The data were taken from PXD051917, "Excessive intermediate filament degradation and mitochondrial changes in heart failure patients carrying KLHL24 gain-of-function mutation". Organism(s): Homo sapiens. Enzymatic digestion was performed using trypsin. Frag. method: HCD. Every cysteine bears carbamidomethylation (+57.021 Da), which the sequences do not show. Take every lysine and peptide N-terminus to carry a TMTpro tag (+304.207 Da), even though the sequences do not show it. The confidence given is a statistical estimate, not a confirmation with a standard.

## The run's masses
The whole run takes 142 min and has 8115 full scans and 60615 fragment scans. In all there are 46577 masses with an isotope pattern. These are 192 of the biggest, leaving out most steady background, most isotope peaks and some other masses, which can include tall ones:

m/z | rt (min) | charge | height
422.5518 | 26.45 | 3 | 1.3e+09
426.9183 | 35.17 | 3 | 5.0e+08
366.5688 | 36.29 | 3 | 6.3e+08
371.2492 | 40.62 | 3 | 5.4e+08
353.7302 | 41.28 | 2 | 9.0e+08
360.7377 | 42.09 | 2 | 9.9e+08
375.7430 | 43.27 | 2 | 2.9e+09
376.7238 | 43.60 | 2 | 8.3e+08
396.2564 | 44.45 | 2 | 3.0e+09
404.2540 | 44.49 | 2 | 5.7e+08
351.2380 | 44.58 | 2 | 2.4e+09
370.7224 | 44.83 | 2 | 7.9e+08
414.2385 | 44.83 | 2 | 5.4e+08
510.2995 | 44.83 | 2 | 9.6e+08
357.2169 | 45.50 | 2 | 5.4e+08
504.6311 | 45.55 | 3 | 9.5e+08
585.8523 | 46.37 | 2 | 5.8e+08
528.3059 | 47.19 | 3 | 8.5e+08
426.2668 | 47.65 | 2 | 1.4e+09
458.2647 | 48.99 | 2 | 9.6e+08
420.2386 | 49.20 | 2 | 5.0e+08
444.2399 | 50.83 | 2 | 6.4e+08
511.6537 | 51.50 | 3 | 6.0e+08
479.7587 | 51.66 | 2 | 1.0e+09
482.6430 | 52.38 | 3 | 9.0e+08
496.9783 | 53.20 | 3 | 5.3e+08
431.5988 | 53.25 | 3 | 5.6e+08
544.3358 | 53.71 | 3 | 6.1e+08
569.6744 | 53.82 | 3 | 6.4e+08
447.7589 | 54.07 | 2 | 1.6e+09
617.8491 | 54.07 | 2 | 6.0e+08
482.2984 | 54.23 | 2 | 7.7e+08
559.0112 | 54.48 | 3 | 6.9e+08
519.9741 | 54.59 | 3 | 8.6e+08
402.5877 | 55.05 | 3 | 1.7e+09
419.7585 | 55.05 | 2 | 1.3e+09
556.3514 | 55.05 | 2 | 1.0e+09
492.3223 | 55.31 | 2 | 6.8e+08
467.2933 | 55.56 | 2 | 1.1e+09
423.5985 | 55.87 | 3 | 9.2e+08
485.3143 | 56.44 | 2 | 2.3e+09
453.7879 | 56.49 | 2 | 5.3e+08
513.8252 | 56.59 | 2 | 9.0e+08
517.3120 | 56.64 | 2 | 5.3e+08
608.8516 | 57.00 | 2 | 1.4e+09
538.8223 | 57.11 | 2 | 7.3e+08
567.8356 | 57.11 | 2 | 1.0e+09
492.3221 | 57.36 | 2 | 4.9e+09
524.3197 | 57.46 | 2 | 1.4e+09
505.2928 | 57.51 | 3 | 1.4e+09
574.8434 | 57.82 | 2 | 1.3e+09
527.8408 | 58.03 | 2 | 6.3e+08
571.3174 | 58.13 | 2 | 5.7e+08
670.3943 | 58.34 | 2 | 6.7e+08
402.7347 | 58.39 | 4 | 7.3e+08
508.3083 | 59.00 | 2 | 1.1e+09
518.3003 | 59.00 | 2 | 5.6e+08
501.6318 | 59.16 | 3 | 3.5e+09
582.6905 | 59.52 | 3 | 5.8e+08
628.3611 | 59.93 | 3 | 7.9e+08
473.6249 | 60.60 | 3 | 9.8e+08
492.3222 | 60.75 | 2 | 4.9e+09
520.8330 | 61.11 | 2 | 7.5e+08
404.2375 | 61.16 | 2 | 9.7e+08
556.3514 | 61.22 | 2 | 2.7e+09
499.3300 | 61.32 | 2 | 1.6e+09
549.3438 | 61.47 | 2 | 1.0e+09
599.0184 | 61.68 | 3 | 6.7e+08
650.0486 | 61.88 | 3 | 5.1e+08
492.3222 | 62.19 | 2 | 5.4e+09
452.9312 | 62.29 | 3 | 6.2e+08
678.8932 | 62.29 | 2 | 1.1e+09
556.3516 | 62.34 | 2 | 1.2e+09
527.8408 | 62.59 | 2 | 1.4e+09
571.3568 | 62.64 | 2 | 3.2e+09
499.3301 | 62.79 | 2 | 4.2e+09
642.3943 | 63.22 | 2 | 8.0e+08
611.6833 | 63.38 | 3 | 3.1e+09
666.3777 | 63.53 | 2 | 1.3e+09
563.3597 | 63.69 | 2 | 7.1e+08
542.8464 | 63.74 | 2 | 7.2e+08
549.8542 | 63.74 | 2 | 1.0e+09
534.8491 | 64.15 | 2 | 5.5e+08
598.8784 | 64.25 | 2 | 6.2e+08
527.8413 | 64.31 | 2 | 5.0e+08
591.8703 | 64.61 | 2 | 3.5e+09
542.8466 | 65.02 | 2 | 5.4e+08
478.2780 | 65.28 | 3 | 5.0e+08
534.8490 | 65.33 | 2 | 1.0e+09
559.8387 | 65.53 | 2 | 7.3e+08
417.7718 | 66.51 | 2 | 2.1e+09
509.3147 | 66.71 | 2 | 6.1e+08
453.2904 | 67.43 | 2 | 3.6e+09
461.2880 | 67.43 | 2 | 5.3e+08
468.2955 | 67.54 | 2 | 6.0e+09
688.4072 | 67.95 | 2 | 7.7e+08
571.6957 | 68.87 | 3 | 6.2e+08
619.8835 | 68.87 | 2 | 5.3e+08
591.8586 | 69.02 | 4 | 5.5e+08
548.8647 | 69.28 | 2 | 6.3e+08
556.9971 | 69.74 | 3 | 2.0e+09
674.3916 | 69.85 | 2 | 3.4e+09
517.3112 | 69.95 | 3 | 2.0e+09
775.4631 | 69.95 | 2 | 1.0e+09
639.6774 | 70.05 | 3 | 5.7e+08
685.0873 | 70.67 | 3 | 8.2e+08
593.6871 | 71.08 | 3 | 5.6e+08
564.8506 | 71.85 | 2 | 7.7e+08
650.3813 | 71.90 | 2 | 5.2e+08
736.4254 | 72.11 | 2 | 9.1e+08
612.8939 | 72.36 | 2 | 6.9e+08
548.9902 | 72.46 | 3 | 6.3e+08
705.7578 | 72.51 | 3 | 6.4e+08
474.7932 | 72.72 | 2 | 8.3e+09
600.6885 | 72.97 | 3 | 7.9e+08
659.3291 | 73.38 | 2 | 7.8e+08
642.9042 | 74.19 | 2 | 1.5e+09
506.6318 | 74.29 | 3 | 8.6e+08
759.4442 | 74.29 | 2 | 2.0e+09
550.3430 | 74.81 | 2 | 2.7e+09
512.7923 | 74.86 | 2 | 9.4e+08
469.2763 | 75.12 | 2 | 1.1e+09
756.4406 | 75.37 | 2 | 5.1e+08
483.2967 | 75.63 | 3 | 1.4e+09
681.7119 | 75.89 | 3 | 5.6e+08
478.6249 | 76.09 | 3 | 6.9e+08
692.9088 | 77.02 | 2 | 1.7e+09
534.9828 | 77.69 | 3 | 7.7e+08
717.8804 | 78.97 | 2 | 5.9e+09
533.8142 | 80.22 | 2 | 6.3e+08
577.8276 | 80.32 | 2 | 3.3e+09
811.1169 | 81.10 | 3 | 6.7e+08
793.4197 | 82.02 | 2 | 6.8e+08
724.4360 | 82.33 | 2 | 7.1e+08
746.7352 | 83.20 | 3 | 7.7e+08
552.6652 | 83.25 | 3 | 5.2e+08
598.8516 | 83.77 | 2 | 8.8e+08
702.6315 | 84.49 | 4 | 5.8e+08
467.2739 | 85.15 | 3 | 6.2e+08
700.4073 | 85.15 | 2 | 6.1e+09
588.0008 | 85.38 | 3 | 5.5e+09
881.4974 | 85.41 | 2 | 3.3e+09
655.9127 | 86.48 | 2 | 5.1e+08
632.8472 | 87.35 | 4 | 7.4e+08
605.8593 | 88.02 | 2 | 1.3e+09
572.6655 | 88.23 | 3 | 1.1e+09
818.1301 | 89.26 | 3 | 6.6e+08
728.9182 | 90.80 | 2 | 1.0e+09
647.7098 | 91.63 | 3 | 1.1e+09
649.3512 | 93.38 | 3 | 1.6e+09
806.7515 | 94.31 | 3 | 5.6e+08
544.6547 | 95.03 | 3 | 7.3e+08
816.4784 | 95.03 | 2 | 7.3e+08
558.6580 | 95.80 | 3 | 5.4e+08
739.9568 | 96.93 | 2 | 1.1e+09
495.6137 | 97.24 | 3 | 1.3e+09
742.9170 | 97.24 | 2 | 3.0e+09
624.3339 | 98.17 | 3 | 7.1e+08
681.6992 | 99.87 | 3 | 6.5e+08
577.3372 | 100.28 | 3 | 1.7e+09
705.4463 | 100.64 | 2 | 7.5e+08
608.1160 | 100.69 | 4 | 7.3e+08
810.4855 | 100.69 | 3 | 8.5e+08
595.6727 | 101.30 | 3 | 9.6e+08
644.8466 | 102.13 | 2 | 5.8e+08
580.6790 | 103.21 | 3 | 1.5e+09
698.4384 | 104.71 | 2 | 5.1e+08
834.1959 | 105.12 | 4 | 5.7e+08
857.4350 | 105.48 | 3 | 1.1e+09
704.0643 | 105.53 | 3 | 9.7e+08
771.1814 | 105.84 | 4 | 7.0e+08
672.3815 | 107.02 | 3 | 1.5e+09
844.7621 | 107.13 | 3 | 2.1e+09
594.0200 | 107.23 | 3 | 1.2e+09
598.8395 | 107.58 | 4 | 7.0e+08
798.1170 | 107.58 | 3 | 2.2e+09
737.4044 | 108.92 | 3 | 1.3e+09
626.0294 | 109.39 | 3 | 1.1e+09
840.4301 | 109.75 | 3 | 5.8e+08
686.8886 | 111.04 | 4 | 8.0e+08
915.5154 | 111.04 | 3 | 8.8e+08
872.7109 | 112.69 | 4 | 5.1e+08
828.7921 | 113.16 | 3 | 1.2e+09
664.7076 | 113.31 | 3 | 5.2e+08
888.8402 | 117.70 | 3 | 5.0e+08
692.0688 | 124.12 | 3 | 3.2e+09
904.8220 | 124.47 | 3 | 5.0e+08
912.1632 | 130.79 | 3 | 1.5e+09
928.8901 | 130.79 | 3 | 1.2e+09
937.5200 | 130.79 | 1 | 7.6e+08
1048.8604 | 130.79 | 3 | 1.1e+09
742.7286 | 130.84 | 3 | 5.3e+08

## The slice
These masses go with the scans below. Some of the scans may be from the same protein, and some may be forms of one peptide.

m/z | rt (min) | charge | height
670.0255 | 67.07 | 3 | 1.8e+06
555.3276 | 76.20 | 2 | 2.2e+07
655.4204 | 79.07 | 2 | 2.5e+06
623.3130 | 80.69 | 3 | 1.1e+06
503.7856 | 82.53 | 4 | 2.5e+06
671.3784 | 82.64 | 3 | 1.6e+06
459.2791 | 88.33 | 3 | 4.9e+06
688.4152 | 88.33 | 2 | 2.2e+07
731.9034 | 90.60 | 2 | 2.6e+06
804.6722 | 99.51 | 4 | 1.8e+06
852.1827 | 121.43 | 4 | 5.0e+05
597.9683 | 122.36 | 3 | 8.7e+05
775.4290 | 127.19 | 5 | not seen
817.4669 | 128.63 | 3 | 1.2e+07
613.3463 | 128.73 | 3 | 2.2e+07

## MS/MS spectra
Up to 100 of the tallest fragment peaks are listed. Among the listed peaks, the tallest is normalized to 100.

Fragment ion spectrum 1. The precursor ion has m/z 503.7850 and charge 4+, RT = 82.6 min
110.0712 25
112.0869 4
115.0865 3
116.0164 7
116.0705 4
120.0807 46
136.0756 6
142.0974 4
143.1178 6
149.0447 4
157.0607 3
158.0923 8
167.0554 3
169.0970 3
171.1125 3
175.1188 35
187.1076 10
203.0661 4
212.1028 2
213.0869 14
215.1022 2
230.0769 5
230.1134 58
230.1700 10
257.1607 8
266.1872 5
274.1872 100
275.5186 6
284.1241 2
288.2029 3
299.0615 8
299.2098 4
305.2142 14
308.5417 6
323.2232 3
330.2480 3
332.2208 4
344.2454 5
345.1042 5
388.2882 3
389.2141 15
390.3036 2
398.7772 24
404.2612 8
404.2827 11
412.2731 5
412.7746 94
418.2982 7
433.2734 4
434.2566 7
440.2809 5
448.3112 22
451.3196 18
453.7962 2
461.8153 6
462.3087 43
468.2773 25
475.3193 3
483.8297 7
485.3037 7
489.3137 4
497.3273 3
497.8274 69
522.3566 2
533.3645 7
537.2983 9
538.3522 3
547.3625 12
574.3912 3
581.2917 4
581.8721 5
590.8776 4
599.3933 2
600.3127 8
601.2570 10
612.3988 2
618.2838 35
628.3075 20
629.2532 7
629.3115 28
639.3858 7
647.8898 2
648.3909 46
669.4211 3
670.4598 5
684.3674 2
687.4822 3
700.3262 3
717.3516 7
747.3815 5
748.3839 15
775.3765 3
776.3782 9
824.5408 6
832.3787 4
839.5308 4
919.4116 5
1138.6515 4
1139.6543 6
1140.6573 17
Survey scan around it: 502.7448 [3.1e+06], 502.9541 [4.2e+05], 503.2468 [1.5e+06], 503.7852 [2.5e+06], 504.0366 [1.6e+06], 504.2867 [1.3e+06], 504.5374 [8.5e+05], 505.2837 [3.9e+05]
Top hit: RLLHVAVSDVNDDVR - 98%
Ion assignments: y1+ (175.1188); y2+ (274.1872); y3+ (389.2141); y5+ (618.2838); y6+ (717.3516); y7+ (832.3787); y8+ (919.4116); b3+ (687.4822); b3++ (344.2454); b4+ (824.5408); b4++ (412.7746); b4+++ (275.5186); b5++ (462.3087); b5+++ (308.5417); b6++ (497.8274); b6+++ (332.2208); b7++ (547.3625); b8++ (590.8776); b9++ (648.3909); y1-NH3+ (158.0923); y2-NH3+ (257.1607); y5-NH3+ (601.2570); y6-NH3+ (700.3262); b3-NH3+ (670.4598); b4-NH3++ (404.2612); b5-NH3++ (453.7962); b6-NH3++ (489.3137); b7-H2O++ (538.3522); b8-H2O++ (581.8721); b9-H2O++ (639.3858); internal VA-CO (143.1178); internal VS-H2O (169.0970); internal VA (171.1125); internal VS (187.1076); internal SD (203.0661); internal DV (215.1022); internal ND (230.0769); internal NDD (345.1042); immonium H (110.0712); immonium R-NH3 (112.0869); whole tag (305.2142)

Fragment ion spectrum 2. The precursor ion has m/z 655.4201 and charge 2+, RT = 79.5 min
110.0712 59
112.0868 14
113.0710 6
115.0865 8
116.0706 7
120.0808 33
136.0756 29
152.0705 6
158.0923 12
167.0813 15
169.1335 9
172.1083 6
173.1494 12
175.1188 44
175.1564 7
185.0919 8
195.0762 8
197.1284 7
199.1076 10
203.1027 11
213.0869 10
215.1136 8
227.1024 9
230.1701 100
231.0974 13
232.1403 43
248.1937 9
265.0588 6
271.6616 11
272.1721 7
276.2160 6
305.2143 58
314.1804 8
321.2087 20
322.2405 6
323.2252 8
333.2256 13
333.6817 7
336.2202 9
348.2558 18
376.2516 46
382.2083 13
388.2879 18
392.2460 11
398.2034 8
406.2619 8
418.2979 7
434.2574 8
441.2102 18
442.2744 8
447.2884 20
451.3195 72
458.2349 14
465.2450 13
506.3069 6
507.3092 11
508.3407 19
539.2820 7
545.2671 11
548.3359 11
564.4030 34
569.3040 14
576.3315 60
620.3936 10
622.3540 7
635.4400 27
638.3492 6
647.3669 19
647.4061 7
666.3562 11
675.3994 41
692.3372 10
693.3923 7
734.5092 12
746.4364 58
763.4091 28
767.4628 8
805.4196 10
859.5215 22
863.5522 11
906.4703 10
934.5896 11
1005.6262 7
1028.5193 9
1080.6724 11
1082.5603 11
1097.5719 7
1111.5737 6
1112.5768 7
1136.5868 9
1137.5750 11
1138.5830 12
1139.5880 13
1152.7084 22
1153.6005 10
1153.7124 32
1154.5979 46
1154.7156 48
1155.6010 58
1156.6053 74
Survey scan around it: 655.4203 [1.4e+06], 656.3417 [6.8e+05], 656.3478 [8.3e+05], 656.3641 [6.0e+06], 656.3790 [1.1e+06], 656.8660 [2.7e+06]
Top hit: AAEVALK - 95%
Ion assignments: y1+ (451.3195); y2+ (564.4030); y3+ (635.4400); y4+ (734.5092); y5+ (863.5522); y6+ (934.5896); b1+ (376.2516); b2+ (447.2884); b3+ (576.3315); b4+ (675.3994); b5+ (746.4364); b6+ (859.5215); a1+ (348.2558); a3+ (548.3359); a4+ (647.4061); whole tag (305.2143)
Probably mixed in: TTIFSPEGR [z=2] - y1+ (175.1188); y2+ (232.1403); y4+ (458.2349); b2+ (507.3092); y5+ (545.2671); b3+ (620.3936); y6+ (692.3372); b4+ (767.4628); y7+ (805.4196); y8+ (906.4703)

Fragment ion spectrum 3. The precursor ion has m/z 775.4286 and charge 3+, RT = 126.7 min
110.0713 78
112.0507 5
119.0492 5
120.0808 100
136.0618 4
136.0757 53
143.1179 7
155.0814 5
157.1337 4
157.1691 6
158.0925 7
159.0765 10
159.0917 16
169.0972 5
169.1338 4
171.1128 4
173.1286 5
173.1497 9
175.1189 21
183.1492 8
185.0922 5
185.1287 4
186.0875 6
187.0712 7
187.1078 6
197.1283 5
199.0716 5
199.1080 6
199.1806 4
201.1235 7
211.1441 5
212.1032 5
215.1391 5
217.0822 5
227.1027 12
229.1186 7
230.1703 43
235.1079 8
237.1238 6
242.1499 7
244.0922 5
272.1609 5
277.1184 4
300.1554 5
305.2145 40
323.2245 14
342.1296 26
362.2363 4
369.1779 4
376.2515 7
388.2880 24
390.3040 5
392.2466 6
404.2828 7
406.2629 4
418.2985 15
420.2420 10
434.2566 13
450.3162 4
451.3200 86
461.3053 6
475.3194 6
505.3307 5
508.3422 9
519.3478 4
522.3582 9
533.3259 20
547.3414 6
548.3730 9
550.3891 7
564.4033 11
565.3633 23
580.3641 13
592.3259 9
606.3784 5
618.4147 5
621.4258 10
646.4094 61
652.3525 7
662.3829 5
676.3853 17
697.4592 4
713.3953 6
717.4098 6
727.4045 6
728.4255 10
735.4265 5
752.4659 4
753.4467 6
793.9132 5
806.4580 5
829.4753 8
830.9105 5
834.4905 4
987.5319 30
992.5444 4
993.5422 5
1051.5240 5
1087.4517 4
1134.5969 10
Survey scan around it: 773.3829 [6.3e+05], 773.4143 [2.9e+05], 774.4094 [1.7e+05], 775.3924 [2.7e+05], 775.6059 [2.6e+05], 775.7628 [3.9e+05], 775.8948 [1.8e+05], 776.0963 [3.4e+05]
Top hit: DLLPEDFVVYTYNK - 99%
Ion assignments: y1+ (451.3200); y2+ (565.3633); y3+ (728.4255); y4+ (829.4753); y5+ (992.5444); b1+ (420.2420); b2+ (533.3259); b3+ (646.4094); b6+ (987.5319); b7+ (1134.5969); a1+ (392.2466); a2+ (505.3307); a3+ (618.4147); internal PED (342.1296); immonium F (120.0808); immonium Y (136.0757); whole tag (305.2145); y5+ isotope (993.5422)

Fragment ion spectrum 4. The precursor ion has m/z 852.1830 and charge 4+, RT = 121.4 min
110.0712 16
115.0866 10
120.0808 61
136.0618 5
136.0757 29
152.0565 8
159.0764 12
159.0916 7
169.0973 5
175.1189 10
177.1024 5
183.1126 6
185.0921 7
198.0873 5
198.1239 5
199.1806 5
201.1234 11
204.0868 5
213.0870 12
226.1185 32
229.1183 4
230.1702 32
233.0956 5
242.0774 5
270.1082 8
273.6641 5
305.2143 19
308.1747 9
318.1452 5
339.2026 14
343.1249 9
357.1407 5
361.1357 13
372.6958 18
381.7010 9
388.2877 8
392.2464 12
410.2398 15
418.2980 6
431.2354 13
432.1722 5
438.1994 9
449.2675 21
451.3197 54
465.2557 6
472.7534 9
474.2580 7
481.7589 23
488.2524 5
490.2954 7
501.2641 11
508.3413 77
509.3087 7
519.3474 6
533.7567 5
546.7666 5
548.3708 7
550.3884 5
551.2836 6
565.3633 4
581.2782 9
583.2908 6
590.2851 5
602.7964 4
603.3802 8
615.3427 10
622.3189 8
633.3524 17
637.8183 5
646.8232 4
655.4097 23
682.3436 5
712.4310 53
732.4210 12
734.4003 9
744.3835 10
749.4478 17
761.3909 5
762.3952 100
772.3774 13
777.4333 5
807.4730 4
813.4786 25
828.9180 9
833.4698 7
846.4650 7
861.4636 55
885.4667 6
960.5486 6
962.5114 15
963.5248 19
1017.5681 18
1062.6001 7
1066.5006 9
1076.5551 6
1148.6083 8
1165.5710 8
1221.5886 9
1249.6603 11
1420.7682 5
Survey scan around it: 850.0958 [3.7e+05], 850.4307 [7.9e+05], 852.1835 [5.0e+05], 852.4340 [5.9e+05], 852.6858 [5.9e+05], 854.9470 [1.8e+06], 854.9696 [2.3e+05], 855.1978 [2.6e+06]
Top hit: SGPSEVTGSDASGPDPQLAVTMGFTGFGK - 99%
Ion assignments: y1+ (451.3197); y2+ (508.3413); y3+ (655.4097); y4+ (712.4310); y5+ (813.4786); y6+ (960.5486); y7+ (1017.5681); y8+ (1148.6083); y9+ (1249.6603); b1+ (392.2464); b2+ (449.2675); b4+ (633.3524); b5+ (762.3952); b6+ (861.4636); b7+ (962.5114); b10+ (1221.5886); b4-H2O+ (615.3427); b5-H2O+ (744.3835); a5+ (734.4003); a6+ (833.4698); internal TG (159.0764); internal VT-H2O (183.1126); internal PS (185.0921); internal PQ-CO (198.1239); internal VT (201.1234); internal PD (213.0870); internal PQ (226.1185); internal EV (229.1183); internal TM (233.0956); internal GPD (270.1082); internal PQL (339.2026); internal SGPD (357.1407); internal TGSD (361.1357); internal PQLA (410.2398); internal PDPQ (438.1994); internal PQLAV (509.3087); internal PDPQL (551.2836); internal PDPQLA (622.3189); immonium F (120.0808); whole tag (305.2143)

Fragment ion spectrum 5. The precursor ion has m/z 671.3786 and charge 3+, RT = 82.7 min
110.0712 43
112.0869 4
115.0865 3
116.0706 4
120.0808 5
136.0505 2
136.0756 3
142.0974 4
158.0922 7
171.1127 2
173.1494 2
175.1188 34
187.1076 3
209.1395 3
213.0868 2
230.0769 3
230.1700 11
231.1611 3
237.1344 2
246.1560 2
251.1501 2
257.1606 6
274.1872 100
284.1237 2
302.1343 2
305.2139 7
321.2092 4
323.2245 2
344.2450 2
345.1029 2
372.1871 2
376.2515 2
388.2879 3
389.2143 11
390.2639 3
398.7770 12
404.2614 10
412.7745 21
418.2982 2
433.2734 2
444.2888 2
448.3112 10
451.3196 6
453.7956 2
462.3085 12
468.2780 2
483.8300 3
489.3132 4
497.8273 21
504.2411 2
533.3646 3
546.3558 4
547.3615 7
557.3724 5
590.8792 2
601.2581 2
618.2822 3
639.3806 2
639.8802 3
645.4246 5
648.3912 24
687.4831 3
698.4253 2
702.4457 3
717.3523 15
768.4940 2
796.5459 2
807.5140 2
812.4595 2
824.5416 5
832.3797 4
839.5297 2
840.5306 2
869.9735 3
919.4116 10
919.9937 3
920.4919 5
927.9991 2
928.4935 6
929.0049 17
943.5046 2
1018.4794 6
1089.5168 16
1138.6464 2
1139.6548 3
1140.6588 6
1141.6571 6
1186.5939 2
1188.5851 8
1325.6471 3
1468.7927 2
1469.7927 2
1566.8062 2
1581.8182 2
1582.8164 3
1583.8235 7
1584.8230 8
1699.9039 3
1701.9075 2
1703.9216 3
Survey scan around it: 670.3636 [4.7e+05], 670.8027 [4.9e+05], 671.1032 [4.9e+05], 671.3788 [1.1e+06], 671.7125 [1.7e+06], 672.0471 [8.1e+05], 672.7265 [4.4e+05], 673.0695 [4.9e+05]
Same neutral mass as scan 1, at another charge and at about the same time. Recurring here: scan 1's b9++, y1+, y2+, y3+, y5+, y6+, y7+ and y8+.
Top hit: RLLHVAVSDVNDDVR - 99%
Ion assignments: y1+ (175.1188); y2+ (274.1872); y3+ (389.2143); y4+ (504.2411); y5+ (618.2822); y6+ (717.3523); y7+ (832.3797); y8+ (919.4116); y9+ (1018.4794); y10+ (1089.5168); y11+ (1188.5851); y12+ (1325.6471); b1++ (231.1611); b3+ (687.4831); b3++ (344.2450); b4+ (824.5416); b4++ (412.7745); b5++ (462.3085); b6++ (497.8273); b7++ (547.3615); b8++ (590.8792); b9++ (648.3912); b12++ (812.4595); b13++ (869.9735); y1-NH3+ (158.0922); y2-NH3+ (257.1606); y3-NH3+ (372.1871); y5-NH3+ (601.2581); b2-NH3+ (557.3724); b4-NH3+ (807.5140); b4-NH3++ (404.2614); b5-NH3++ (453.7956); b6-NH3++ (489.3132); b9-H2O++ (639.3806); b9-NH3++ (639.8802); a4+ (796.5459); internal VA (171.1127); internal VS (187.1076); internal HV-CO (209.1395); internal ND (230.0769); internal HV (237.1344); internal LH (251.1501); internal VSD-H2O (284.1237); internal VSD (302.1343); internal NDD (345.1029); immonium H (110.0712); immonium R-NH3 (112.0869); whole tag (305.2139)

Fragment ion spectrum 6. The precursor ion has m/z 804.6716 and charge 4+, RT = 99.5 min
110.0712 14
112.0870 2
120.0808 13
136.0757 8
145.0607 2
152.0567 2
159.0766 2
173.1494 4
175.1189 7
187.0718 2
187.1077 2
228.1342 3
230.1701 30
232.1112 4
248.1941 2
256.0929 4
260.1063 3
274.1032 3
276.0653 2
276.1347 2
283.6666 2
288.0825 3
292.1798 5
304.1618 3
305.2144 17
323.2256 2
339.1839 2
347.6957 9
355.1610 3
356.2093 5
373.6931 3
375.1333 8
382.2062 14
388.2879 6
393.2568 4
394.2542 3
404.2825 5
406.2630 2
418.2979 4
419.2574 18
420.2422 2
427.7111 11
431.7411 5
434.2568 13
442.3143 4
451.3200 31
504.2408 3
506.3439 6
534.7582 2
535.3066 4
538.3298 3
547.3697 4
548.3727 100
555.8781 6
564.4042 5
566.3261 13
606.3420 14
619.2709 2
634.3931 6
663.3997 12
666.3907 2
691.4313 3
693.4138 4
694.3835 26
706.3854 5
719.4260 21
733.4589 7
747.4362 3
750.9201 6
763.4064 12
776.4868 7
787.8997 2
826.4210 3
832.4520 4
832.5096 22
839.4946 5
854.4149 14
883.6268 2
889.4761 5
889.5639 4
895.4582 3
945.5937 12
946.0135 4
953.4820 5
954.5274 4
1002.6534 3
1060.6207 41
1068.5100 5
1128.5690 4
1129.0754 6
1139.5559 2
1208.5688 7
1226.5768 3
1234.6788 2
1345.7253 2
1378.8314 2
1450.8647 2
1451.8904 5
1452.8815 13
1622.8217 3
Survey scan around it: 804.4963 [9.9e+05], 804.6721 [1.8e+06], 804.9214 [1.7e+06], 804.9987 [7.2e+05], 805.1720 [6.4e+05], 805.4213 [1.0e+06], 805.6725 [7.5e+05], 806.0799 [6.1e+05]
Top hit: NFQCVDASVLNYDCDVQKK - 99%
Ion assignments: y1+ (451.3200); y2+ (883.6268); y2++ (442.3143); y3++ (506.3439); y4++ (555.8781); y6++ (693.4138); y7++ (750.9201); y8++ (832.4520); y9++ (889.4761); y10++ (946.0135); b1+ (419.2574); b2+ (566.3261); b3+ (694.3835); b4+ (854.4149); b5+ (953.4820); b6+ (1068.5100); b7+ (1139.5559); b8+ (1226.5768); y4-NH3++ (547.3697); b8-H2O+ (1208.5688); a2+ (538.3298); a3+ (666.3907); a4+ (826.4210); internal DAS-H2O (256.0929); internal DAS (274.1032); internal CVD (375.1333); immonium F (120.0808); immonium Y (136.0757); whole tag (305.2144)
Probably mixed in: VMVVVTDGESHDGSMLK [z=3] - y2+ (564.4042); b3+ (634.3931); b4+ (733.4589); y5+ (839.4946); y6+ (954.5274)

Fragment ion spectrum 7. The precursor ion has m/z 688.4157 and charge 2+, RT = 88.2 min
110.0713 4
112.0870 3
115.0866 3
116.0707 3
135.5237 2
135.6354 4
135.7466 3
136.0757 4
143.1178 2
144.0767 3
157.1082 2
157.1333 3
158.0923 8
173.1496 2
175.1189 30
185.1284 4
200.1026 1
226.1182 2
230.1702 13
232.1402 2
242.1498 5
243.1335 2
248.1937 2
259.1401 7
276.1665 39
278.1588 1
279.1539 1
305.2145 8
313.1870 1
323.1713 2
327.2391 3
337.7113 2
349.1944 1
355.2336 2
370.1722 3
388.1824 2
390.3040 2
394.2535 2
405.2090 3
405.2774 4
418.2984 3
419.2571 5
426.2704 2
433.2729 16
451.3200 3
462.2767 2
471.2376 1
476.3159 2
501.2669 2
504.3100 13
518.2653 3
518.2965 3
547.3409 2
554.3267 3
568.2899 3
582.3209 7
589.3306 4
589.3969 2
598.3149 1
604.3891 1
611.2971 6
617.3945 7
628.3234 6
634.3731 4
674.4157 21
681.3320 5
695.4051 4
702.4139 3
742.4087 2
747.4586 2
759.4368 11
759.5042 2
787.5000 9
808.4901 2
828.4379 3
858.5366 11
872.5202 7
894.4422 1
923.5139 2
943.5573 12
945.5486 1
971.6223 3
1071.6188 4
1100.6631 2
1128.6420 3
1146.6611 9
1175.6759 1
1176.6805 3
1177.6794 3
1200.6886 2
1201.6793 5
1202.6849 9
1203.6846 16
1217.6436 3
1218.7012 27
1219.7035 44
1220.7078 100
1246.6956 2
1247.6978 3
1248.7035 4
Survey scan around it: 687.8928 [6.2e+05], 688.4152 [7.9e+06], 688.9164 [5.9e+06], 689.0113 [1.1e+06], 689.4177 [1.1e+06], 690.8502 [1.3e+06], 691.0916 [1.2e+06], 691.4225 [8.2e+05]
Top hit: QAIGIALETR - 99%
Ion assignments: y1+ (175.1189); y2+ (276.1665); y3+ (405.2090); y4+ (518.2965); y5+ (589.3306); y6+ (702.4139); y7+ (759.4368); y8+ (872.5202); y9+ (943.5573); b1+ (433.2729); b2+ (504.3100); b3+ (617.3945); b4+ (674.4157); b5+ (787.5000); b6+ (858.5366); b7+ (971.6223); b8+ (1100.6631); y1-H2O+ (157.1082); y1-NH3+ (158.0923); y2-NH3+ (259.1401); y3-NH3+ (388.1824); y4-NH3+ (501.2669); y7-NH3+ (742.4087); a1+ (405.2774); a2+ (476.3159); a3+ (589.3969); a5+ (759.5042); internal AIG (242.1498); internal AIGI (355.2336); immonium R-NH3 (112.0870); whole tag (305.2145)
Probably mixed in: LESLPPQMR [z=2] - b2+ (547.3409); y5+ (628.3234); b3+ (634.3731); b4+ (747.4586); y7+ (828.4379)

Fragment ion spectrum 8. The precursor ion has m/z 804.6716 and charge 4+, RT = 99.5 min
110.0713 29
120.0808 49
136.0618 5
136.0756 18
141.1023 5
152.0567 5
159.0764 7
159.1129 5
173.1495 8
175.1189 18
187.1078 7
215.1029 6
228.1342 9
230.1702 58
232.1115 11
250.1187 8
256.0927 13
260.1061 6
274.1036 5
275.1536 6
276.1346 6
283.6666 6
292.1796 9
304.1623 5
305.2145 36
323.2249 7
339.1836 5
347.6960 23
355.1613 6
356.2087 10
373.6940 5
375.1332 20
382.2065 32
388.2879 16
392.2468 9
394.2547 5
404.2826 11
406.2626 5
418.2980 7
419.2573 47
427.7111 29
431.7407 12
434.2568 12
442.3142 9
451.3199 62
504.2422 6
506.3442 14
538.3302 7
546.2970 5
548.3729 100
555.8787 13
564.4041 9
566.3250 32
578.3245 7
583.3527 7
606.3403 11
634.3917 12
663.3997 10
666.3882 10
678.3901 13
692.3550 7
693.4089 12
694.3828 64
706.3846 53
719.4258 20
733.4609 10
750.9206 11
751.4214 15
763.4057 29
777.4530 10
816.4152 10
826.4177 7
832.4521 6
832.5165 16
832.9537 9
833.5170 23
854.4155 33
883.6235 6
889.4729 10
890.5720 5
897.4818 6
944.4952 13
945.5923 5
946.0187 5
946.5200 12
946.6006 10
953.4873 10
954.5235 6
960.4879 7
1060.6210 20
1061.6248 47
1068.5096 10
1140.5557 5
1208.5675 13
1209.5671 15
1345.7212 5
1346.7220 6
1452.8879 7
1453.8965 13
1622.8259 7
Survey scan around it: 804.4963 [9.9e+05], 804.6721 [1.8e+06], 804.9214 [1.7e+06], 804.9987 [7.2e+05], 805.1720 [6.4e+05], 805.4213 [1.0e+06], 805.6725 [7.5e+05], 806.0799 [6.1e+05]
Same precursor as scan 6 and at about the same time. Shared peaks include that scan's y2++, y3++, y4++, y6++, y7++, y8++, y9++ and y10++.
Top hit: NFQCVDASVLNYDCDVQKK - 99%
Ion assignments: y1+ (451.3199); y2+ (883.6235); y2++ (442.3142); y3++ (506.3442); y4++ (555.8787); y6++ (693.4089); y7++ (750.9206); y8++ (832.4521); y9++ (889.4729); y10++ (946.0187); b1+ (419.2573); b2+ (566.3250); b3+ (694.3828); b4+ (854.4155); b5+ (953.4873); b6+ (1068.5096); b8-H2O+ (1208.5675); a2+ (538.3302); a3+ (666.3882); a4+ (826.4177); internal DAS-H2O (256.0927); internal DAS (274.1036); internal CVD (375.1332); immonium F (120.0808); immonium Y (136.0756); whole tag (305.2145); y7++ isotope (751.4214); y8++ isotope (832.9537); b8-H2O+ isotope (1209.5671)

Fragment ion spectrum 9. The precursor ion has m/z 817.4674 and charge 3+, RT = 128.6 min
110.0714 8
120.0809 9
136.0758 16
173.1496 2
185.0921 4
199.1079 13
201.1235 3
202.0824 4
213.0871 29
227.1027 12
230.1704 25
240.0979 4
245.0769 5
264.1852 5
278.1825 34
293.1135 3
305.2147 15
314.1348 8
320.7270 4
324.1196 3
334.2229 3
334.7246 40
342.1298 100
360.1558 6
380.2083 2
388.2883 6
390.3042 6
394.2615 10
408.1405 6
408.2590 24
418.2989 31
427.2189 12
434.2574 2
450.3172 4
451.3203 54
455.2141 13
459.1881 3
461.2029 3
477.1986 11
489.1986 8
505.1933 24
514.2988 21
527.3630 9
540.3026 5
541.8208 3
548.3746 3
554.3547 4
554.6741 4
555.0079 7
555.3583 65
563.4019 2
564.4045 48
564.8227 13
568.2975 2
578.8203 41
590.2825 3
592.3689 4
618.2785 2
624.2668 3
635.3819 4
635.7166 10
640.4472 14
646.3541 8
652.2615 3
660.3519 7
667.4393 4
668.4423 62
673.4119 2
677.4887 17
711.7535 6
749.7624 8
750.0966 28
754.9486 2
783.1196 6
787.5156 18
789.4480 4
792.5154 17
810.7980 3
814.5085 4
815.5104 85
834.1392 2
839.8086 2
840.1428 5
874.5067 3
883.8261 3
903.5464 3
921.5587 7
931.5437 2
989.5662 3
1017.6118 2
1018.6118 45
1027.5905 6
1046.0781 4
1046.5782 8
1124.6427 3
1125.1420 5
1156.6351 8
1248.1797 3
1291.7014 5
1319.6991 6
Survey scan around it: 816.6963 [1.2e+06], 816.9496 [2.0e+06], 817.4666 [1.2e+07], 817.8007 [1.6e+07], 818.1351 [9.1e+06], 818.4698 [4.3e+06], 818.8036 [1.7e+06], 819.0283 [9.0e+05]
Top hit: LHLFPDEYIPEDILK - 99%
Ion assignments: y1+ (451.3203); y2+ (564.4045); y3+ (677.4887); y4+ (792.5154); y5+ (921.5587); y6+ (1018.6118); b1+ (418.2989); b2+ (555.3583); b2++ (278.1825); b3+ (668.4423); b3++ (334.7246); b4+ (815.5104); b4++ (408.2590); b6+ (1027.5905); b6++ (514.2988); b7+ (1156.6351); b7++ (578.8203); b8+ (1319.6991); b8++ (660.3519); y5-H2O+ (903.5464); a1+ (390.3042); a2+ (527.3630); a3+ (640.4472); a4+ (787.5156); a8+ (1291.7014); internal PD-CO (185.0921); internal PE-CO (199.1079); internal PD (213.0871); internal PE (227.1027); internal DE (245.0769); internal EY (293.1135); internal PDE-H2O (324.1196); internal PDE (342.1298); internal FPD (360.1558); internal DEY (408.1405); internal IPED (455.2141); internal FPDE (489.1986); internal PDEY (505.1933); internal PEDIL (568.2975); internal PDEYI (618.2785); immonium H (110.0714); immonium F (120.0809); immonium Y (136.0758); whole tag (305.2147)

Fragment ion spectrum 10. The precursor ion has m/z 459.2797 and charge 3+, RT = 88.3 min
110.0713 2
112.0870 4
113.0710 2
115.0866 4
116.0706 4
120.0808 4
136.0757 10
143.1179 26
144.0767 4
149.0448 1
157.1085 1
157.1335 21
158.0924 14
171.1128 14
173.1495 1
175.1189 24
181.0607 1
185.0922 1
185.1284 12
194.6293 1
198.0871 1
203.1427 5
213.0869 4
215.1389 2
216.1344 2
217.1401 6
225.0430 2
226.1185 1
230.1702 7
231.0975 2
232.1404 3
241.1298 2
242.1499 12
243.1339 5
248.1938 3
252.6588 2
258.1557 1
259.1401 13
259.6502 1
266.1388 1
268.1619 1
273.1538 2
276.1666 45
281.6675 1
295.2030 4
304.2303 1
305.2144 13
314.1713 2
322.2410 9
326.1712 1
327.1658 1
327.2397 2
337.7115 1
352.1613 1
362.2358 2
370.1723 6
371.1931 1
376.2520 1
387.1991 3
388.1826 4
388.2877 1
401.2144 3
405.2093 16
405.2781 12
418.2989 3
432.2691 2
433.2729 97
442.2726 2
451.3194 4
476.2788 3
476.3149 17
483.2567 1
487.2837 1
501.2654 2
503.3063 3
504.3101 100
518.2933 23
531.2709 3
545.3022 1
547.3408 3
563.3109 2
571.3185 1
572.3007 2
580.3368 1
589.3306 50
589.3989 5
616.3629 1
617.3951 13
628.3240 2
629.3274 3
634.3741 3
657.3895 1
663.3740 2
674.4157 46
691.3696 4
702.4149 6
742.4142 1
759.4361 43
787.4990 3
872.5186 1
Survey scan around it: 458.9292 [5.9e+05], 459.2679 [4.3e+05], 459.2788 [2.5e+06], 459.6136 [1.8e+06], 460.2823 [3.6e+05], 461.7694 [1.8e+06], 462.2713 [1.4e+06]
The same neutral mass as scan 7, at another charge and at about the same time. Shared peaks include scan 7's y1+, y2+, y3+, y4+, y5+, y6+, y7+ and y8+.
Top hit: QAIGIALETR - 99%
Ion assignments: y1+ (175.1189); y2+ (276.1666); y3+ (405.2093); y4+ (518.2933); y4++ (259.6502); y5+ (589.3306); y6+ (702.4149); y7+ (759.4361); y8+ (872.5186); b1+ (433.2729); b2+ (504.3101); b3+ (617.3951); b4+ (674.4157); b5+ (787.4990); y1-H2O+ (157.1085); y1-NH3+ (158.0924); y2-H2O+ (258.1557); y2-NH3+ (259.1401); y3-H2O+ (387.1991); y3-NH3+ (388.1826); y4-NH3+ (501.2654); y5-H2O+ (571.3185); y5-NH3+ (572.3007); y7-NH3+ (742.4142); b2-NH3+ (487.2837); b4-NH3+ (657.3895); a1+ (405.2781); a2+ (476.3149); a3+ (589.3989); internal IG-CO (143.1179); internal AI-CO (157.1335); internal IG (171.1128); internal AI (185.1284); internal ET-H2O (213.0869); internal LE-CO (215.1389); internal ET (231.0975); internal AIG (242.1499); internal LE (243.1339); internal ALE (314.1713); immonium R-NH3 (112.0870); whole tag (305.2144)

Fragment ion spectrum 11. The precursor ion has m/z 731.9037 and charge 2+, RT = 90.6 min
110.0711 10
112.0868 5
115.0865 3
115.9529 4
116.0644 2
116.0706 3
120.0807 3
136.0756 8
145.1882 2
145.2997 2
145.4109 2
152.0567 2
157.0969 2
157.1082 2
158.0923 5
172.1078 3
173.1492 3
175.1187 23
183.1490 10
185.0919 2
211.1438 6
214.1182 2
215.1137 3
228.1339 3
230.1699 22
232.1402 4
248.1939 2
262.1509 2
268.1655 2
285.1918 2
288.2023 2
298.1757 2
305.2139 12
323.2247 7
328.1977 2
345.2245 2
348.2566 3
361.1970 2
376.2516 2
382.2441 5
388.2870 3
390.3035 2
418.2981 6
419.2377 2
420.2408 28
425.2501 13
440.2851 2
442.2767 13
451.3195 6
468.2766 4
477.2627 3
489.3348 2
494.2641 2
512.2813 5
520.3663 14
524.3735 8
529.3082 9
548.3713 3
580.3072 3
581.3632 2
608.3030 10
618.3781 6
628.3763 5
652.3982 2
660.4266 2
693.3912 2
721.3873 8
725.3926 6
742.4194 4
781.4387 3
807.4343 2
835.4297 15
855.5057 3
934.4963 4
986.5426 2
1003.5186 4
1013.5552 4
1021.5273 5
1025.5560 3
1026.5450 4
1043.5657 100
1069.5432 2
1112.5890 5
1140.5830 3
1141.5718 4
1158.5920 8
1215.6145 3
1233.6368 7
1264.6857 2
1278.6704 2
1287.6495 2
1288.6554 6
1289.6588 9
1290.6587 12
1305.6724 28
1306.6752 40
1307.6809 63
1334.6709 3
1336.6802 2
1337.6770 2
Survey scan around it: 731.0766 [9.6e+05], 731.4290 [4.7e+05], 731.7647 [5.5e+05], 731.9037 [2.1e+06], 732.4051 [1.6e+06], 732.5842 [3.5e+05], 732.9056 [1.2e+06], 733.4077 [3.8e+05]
Top hit: not identified

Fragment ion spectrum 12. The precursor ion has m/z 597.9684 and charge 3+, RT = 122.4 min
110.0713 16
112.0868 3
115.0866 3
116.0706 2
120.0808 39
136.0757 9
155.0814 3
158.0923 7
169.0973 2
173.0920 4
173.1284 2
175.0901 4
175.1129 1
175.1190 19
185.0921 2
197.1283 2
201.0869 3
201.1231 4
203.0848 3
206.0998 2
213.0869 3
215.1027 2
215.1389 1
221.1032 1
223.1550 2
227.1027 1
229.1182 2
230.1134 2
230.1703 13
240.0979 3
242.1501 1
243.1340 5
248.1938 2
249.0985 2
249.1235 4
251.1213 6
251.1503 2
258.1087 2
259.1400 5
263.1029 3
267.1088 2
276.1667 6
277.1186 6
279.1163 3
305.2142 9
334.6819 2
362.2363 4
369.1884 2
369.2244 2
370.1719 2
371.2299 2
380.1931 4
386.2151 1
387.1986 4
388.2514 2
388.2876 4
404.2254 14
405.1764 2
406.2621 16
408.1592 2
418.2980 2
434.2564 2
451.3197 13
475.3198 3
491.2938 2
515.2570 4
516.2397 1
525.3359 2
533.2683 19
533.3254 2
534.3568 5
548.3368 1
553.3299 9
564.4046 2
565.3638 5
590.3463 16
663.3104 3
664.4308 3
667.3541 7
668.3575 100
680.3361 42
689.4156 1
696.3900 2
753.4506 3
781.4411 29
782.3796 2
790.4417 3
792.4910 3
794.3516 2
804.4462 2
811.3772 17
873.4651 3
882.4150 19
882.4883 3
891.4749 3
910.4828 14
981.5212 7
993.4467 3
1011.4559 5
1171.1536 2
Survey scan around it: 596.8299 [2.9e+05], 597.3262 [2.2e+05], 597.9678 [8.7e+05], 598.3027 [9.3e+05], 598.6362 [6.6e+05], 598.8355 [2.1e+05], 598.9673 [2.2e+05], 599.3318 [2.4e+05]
Top hit: TFDLEAMFEQTR - 99%
Ion assignments: y1+ (175.1190); y2+ (276.1667); y3+ (404.2254); y4+ (533.2683); y5+ (680.3361); y6+ (811.3772); y7+ (882.4150); y8+ (1011.4559); b1+ (406.2621); b2+ (553.3299); b3+ (668.3575); b4+ (781.4411); b5+ (910.4828); b6+ (981.5212); y1-NH3+ (158.0923); y2-NH3+ (259.1400); y3-H2O+ (386.2151); y3-NH3+ (387.1986); y4-H2O+ (515.2570); y4-NH3+ (516.2397); y5-NH3+ (663.3104); y6-NH3+ (794.3516); y8-H2O+ (993.4467); a2+ (525.3359); a4+ (753.4506); a5+ (882.4883); internal EA-CO (173.0920); internal AM-CO (175.0901); internal EA (201.0869); internal DL-CO (201.1231); internal AM (203.0848); internal LE-CO (215.1389); internal DL (229.1182); internal QT (230.1134); internal EQ-H2O (240.0979); internal LE (243.1340); internal FE-CO (249.1235); internal MF-CO (251.1213); internal EQ (258.1087); internal FD (263.1029); internal FE (277.1186); internal MF (279.1163); internal FEQ (405.1764); internal MFE (408.1592); immonium R-NH3 (112.0868); immonium F (120.0808); whole tag (305.2142)

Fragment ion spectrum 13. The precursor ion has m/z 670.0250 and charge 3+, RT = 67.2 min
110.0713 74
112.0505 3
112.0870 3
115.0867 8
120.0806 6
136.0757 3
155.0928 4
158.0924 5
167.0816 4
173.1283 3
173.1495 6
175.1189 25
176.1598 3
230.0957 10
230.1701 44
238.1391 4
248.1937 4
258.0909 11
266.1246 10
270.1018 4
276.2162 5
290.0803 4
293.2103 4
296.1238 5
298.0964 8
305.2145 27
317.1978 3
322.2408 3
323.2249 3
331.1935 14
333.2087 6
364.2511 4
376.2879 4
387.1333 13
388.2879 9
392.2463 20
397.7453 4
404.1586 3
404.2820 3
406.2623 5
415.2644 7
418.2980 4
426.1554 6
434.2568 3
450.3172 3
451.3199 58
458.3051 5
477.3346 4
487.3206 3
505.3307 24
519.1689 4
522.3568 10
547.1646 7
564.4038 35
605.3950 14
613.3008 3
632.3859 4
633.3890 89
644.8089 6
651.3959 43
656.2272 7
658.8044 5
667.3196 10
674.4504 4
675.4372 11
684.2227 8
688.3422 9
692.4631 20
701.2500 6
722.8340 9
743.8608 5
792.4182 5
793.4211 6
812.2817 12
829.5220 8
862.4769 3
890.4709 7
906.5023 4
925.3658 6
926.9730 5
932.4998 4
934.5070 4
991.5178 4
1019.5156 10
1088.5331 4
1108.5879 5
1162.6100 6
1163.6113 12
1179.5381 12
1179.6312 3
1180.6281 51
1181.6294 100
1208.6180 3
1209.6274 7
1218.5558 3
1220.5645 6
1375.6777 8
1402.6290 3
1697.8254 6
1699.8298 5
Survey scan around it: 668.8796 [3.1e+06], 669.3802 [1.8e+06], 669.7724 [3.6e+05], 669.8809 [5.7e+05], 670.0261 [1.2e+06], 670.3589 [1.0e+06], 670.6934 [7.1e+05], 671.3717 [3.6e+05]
Top hit: SLQPCECHQIK - 99%
Ion assignments: y1+ (451.3199); y2+ (564.4038); y3+ (692.4631); y4+ (829.5220); y4++ (415.2644); y8+ (1375.6777); y8++ (688.3422); b1+ (392.2463); b2+ (505.3307); b3+ (633.3890); b5+ (890.4709); b6+ (1019.5156); b7+ (1179.5381); b8++ (658.8044); b9++ (722.8340); y3-H2O+ (674.4504); y3-NH3+ (675.4372); y9-NH3++ (743.8608); b2-H2O+ (487.3206); a1+ (364.2511); a2+ (477.3346); a3+ (605.3950); a5+ (862.4769); a6+ (991.5178); internal PCE (387.1333); internal CHQ (426.1554); internal PCEC (547.1646); internal PCECH (684.2227); internal PCECHQ (812.2817); immonium H (110.0713); whole tag (305.2145)

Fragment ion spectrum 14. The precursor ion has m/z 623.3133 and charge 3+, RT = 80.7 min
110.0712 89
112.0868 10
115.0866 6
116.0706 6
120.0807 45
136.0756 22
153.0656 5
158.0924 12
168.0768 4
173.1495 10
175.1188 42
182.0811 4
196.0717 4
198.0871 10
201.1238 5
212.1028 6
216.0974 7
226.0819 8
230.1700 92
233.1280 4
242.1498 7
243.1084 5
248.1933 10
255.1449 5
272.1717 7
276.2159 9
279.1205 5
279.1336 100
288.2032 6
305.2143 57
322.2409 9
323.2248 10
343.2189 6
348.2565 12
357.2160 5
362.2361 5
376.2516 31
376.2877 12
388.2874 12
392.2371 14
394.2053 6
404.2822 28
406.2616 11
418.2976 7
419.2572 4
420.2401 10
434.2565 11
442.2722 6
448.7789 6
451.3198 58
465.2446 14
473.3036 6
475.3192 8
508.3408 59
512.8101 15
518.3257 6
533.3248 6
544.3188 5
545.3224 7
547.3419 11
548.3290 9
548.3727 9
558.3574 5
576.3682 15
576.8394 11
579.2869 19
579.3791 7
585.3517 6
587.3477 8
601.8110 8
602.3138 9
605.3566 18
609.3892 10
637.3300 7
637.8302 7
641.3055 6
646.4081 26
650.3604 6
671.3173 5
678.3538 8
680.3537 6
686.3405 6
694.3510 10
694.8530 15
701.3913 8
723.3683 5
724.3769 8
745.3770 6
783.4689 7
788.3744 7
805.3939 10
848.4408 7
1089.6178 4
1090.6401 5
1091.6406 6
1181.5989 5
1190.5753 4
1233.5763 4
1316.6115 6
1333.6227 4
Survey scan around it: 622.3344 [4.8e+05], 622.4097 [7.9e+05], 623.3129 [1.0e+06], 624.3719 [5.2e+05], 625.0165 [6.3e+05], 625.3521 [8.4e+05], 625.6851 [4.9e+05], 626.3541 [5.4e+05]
Top hit: CNVPNMGFQNQVR - 90%
Ion assignments: y1+ (175.1188); y7+ (848.4408); y10+ (1190.5753); b1+ (465.2446); b2+ (579.2869); b3+ (678.3538); y1-NH3+ (158.0924); a3+ (650.3604); immonium R-NH3 (112.0868); immonium F (120.0807); whole tag (305.2143)

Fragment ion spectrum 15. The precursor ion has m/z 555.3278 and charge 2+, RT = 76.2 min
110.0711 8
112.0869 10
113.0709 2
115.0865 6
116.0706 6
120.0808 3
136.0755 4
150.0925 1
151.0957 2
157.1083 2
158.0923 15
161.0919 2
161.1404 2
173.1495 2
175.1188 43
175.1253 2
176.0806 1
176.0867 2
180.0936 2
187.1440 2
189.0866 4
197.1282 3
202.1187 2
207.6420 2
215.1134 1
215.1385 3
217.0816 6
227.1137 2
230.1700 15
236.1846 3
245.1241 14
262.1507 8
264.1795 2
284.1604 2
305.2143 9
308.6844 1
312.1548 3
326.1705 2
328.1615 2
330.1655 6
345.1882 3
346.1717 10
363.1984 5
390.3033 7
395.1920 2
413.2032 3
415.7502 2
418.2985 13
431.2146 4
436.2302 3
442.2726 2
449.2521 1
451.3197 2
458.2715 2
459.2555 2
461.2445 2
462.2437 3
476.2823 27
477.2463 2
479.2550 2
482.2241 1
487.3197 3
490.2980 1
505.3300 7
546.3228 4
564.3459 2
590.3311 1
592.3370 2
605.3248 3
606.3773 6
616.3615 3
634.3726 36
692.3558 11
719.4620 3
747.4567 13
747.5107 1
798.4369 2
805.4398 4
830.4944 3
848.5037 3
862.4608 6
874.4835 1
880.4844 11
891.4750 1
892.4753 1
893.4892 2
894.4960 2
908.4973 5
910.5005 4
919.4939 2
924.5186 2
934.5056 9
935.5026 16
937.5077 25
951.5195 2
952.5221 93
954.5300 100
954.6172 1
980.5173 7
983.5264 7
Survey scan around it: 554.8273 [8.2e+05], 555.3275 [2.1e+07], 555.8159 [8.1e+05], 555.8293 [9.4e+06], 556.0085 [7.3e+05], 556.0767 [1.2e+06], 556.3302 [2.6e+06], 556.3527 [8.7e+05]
Top hit: LSELTSR - 99%
Ion assignments: y1+ (175.1188); y2+ (262.1507); y3+ (363.1984); y4+ (476.2823); y5+ (605.3248); y6+ (692.3558); b1+ (418.2985); b2+ (505.3300); b3+ (634.3726); b4+ (747.4567); b5+ (848.5037); y1-H2O+ (157.1083); y1-NH3+ (158.0923); y2-NH3+ (245.1241); y3-H2O+ (345.1882); y3-NH3+ (346.1717); y4-H2O+ (458.2715); y4-NH3+ (459.2555); b2-H2O+ (487.3197); b3-H2O+ (616.3615); b5-H2O+ (830.4944); a1+ (390.3033); a3+ (606.3773); a4+ (719.4620); prec-H2O++ (546.3228); internal SEL-H2O (312.1548); internal SEL (330.1655); internal SELT (431.2146); immonium R-NH3 (112.0869); whole tag (305.2143)

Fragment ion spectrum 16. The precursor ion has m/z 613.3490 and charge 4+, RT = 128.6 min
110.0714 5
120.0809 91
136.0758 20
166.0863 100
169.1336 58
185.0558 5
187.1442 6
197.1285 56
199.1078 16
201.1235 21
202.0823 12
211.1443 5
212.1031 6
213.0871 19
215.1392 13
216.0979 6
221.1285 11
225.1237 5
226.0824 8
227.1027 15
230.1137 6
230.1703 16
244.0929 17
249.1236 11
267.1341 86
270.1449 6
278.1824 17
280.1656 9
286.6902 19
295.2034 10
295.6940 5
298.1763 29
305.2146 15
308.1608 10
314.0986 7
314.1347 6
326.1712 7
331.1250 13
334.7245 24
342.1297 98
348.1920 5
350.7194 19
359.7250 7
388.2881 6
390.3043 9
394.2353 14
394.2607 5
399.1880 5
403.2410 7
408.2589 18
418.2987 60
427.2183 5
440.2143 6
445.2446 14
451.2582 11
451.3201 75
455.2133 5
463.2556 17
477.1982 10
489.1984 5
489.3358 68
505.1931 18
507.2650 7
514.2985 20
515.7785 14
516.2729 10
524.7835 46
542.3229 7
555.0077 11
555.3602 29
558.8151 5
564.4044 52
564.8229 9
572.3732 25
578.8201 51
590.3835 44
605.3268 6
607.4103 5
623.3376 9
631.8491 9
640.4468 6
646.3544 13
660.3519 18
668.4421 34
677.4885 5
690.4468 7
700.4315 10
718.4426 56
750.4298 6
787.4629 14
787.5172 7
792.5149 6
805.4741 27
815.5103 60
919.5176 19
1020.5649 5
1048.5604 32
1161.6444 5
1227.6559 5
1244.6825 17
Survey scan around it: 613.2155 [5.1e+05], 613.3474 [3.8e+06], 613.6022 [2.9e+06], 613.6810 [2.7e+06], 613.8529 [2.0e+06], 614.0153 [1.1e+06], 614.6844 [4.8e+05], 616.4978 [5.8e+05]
Same neutral mass as scan 9, in a different charge state and at about the same time. Recurring here: scan 9's b4++, b6++, b7++, b8++, y1+, y2+, y3+ and y4+.
Top hit: LHLFPDEYIPEDILK - 99%
Ion assignments: y1+ (451.3201); y2+ (564.4044); y3+ (677.4885); y4+ (792.5149); b1+ (418.2987); b2+ (555.3602); b2++ (278.1824); b3+ (668.4421); b3++ (334.7245); b4+ (815.5103); b4++ (408.2589); b6++ (514.2985); b7++ (578.8201); b8++ (660.3519); a1+ (390.3043); a3+ (640.4468); a4+ (787.5172); internal PDE (342.1297); internal IPED (455.2133); internal FPDE (489.1984); internal PDEY (505.1931); immonium H (110.0714); immonium F (120.0809); immonium Y (136.0758); whole tag (305.2146)

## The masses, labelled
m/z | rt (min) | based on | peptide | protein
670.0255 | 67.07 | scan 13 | SLQPCECHQIK | WDR70
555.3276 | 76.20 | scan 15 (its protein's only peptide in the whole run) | LSELTSR | LIMS2 (rests on one peptide)
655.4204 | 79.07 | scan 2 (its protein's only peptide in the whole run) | AAEVALK | TARBP2 (rests on one peptide)
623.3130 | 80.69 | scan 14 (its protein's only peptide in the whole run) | CNVPNMGFQNQVR | LOXL4 (rests on one peptide)
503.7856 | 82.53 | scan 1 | RLLHVAVSDVNDDVR | PSMD1
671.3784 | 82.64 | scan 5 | RLLHVAVSDVNDDVR | PSMD1
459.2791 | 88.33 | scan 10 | QAIGIALETR | PSMD1
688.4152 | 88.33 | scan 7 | QAIGIALETR | PSMD1
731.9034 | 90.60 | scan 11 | unlabelled | -
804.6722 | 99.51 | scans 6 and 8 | NFQCVDASVLNYDCDVQKK | ADAM9
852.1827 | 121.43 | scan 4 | SGPSEVTGSDASGPDPQLAVTMGFTGFGK | WDR70
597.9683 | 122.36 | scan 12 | TFDLEAMFEQTR | WDR70
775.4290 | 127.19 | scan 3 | DLLPEDFVVYTYNK | ADAM9
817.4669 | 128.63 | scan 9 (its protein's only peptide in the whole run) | LHLFPDEYIPEDILK | MRPL13 (rests on one peptide)
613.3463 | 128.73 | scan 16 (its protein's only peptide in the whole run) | LHLFPDEYIPEDILK | MRPL13 (rests on one peptide)

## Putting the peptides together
- Scans 1, 5, 7 and 10: 2 peptides of 26S proteasome non-ATPase regulatory subunit 1 (PSMD1, Q99460). These scans cover residues 149-158 and 601-615 of its 953 residues.
- Scans 3, 6 and 8: 2 peptides of Disintegrin and metalloproteinase domain-containing protein 9 (ADAM9, Q13443). These scans cover residues 86-99 and 631-649 of its 819 residues.
- Scans 4, 12 and 13: 3 peptides of WD repeat-containing protein 70 (WDR70, Q9NW82). These scans cover residues 4-32, 36-47 and 223-233 of its 654 residues.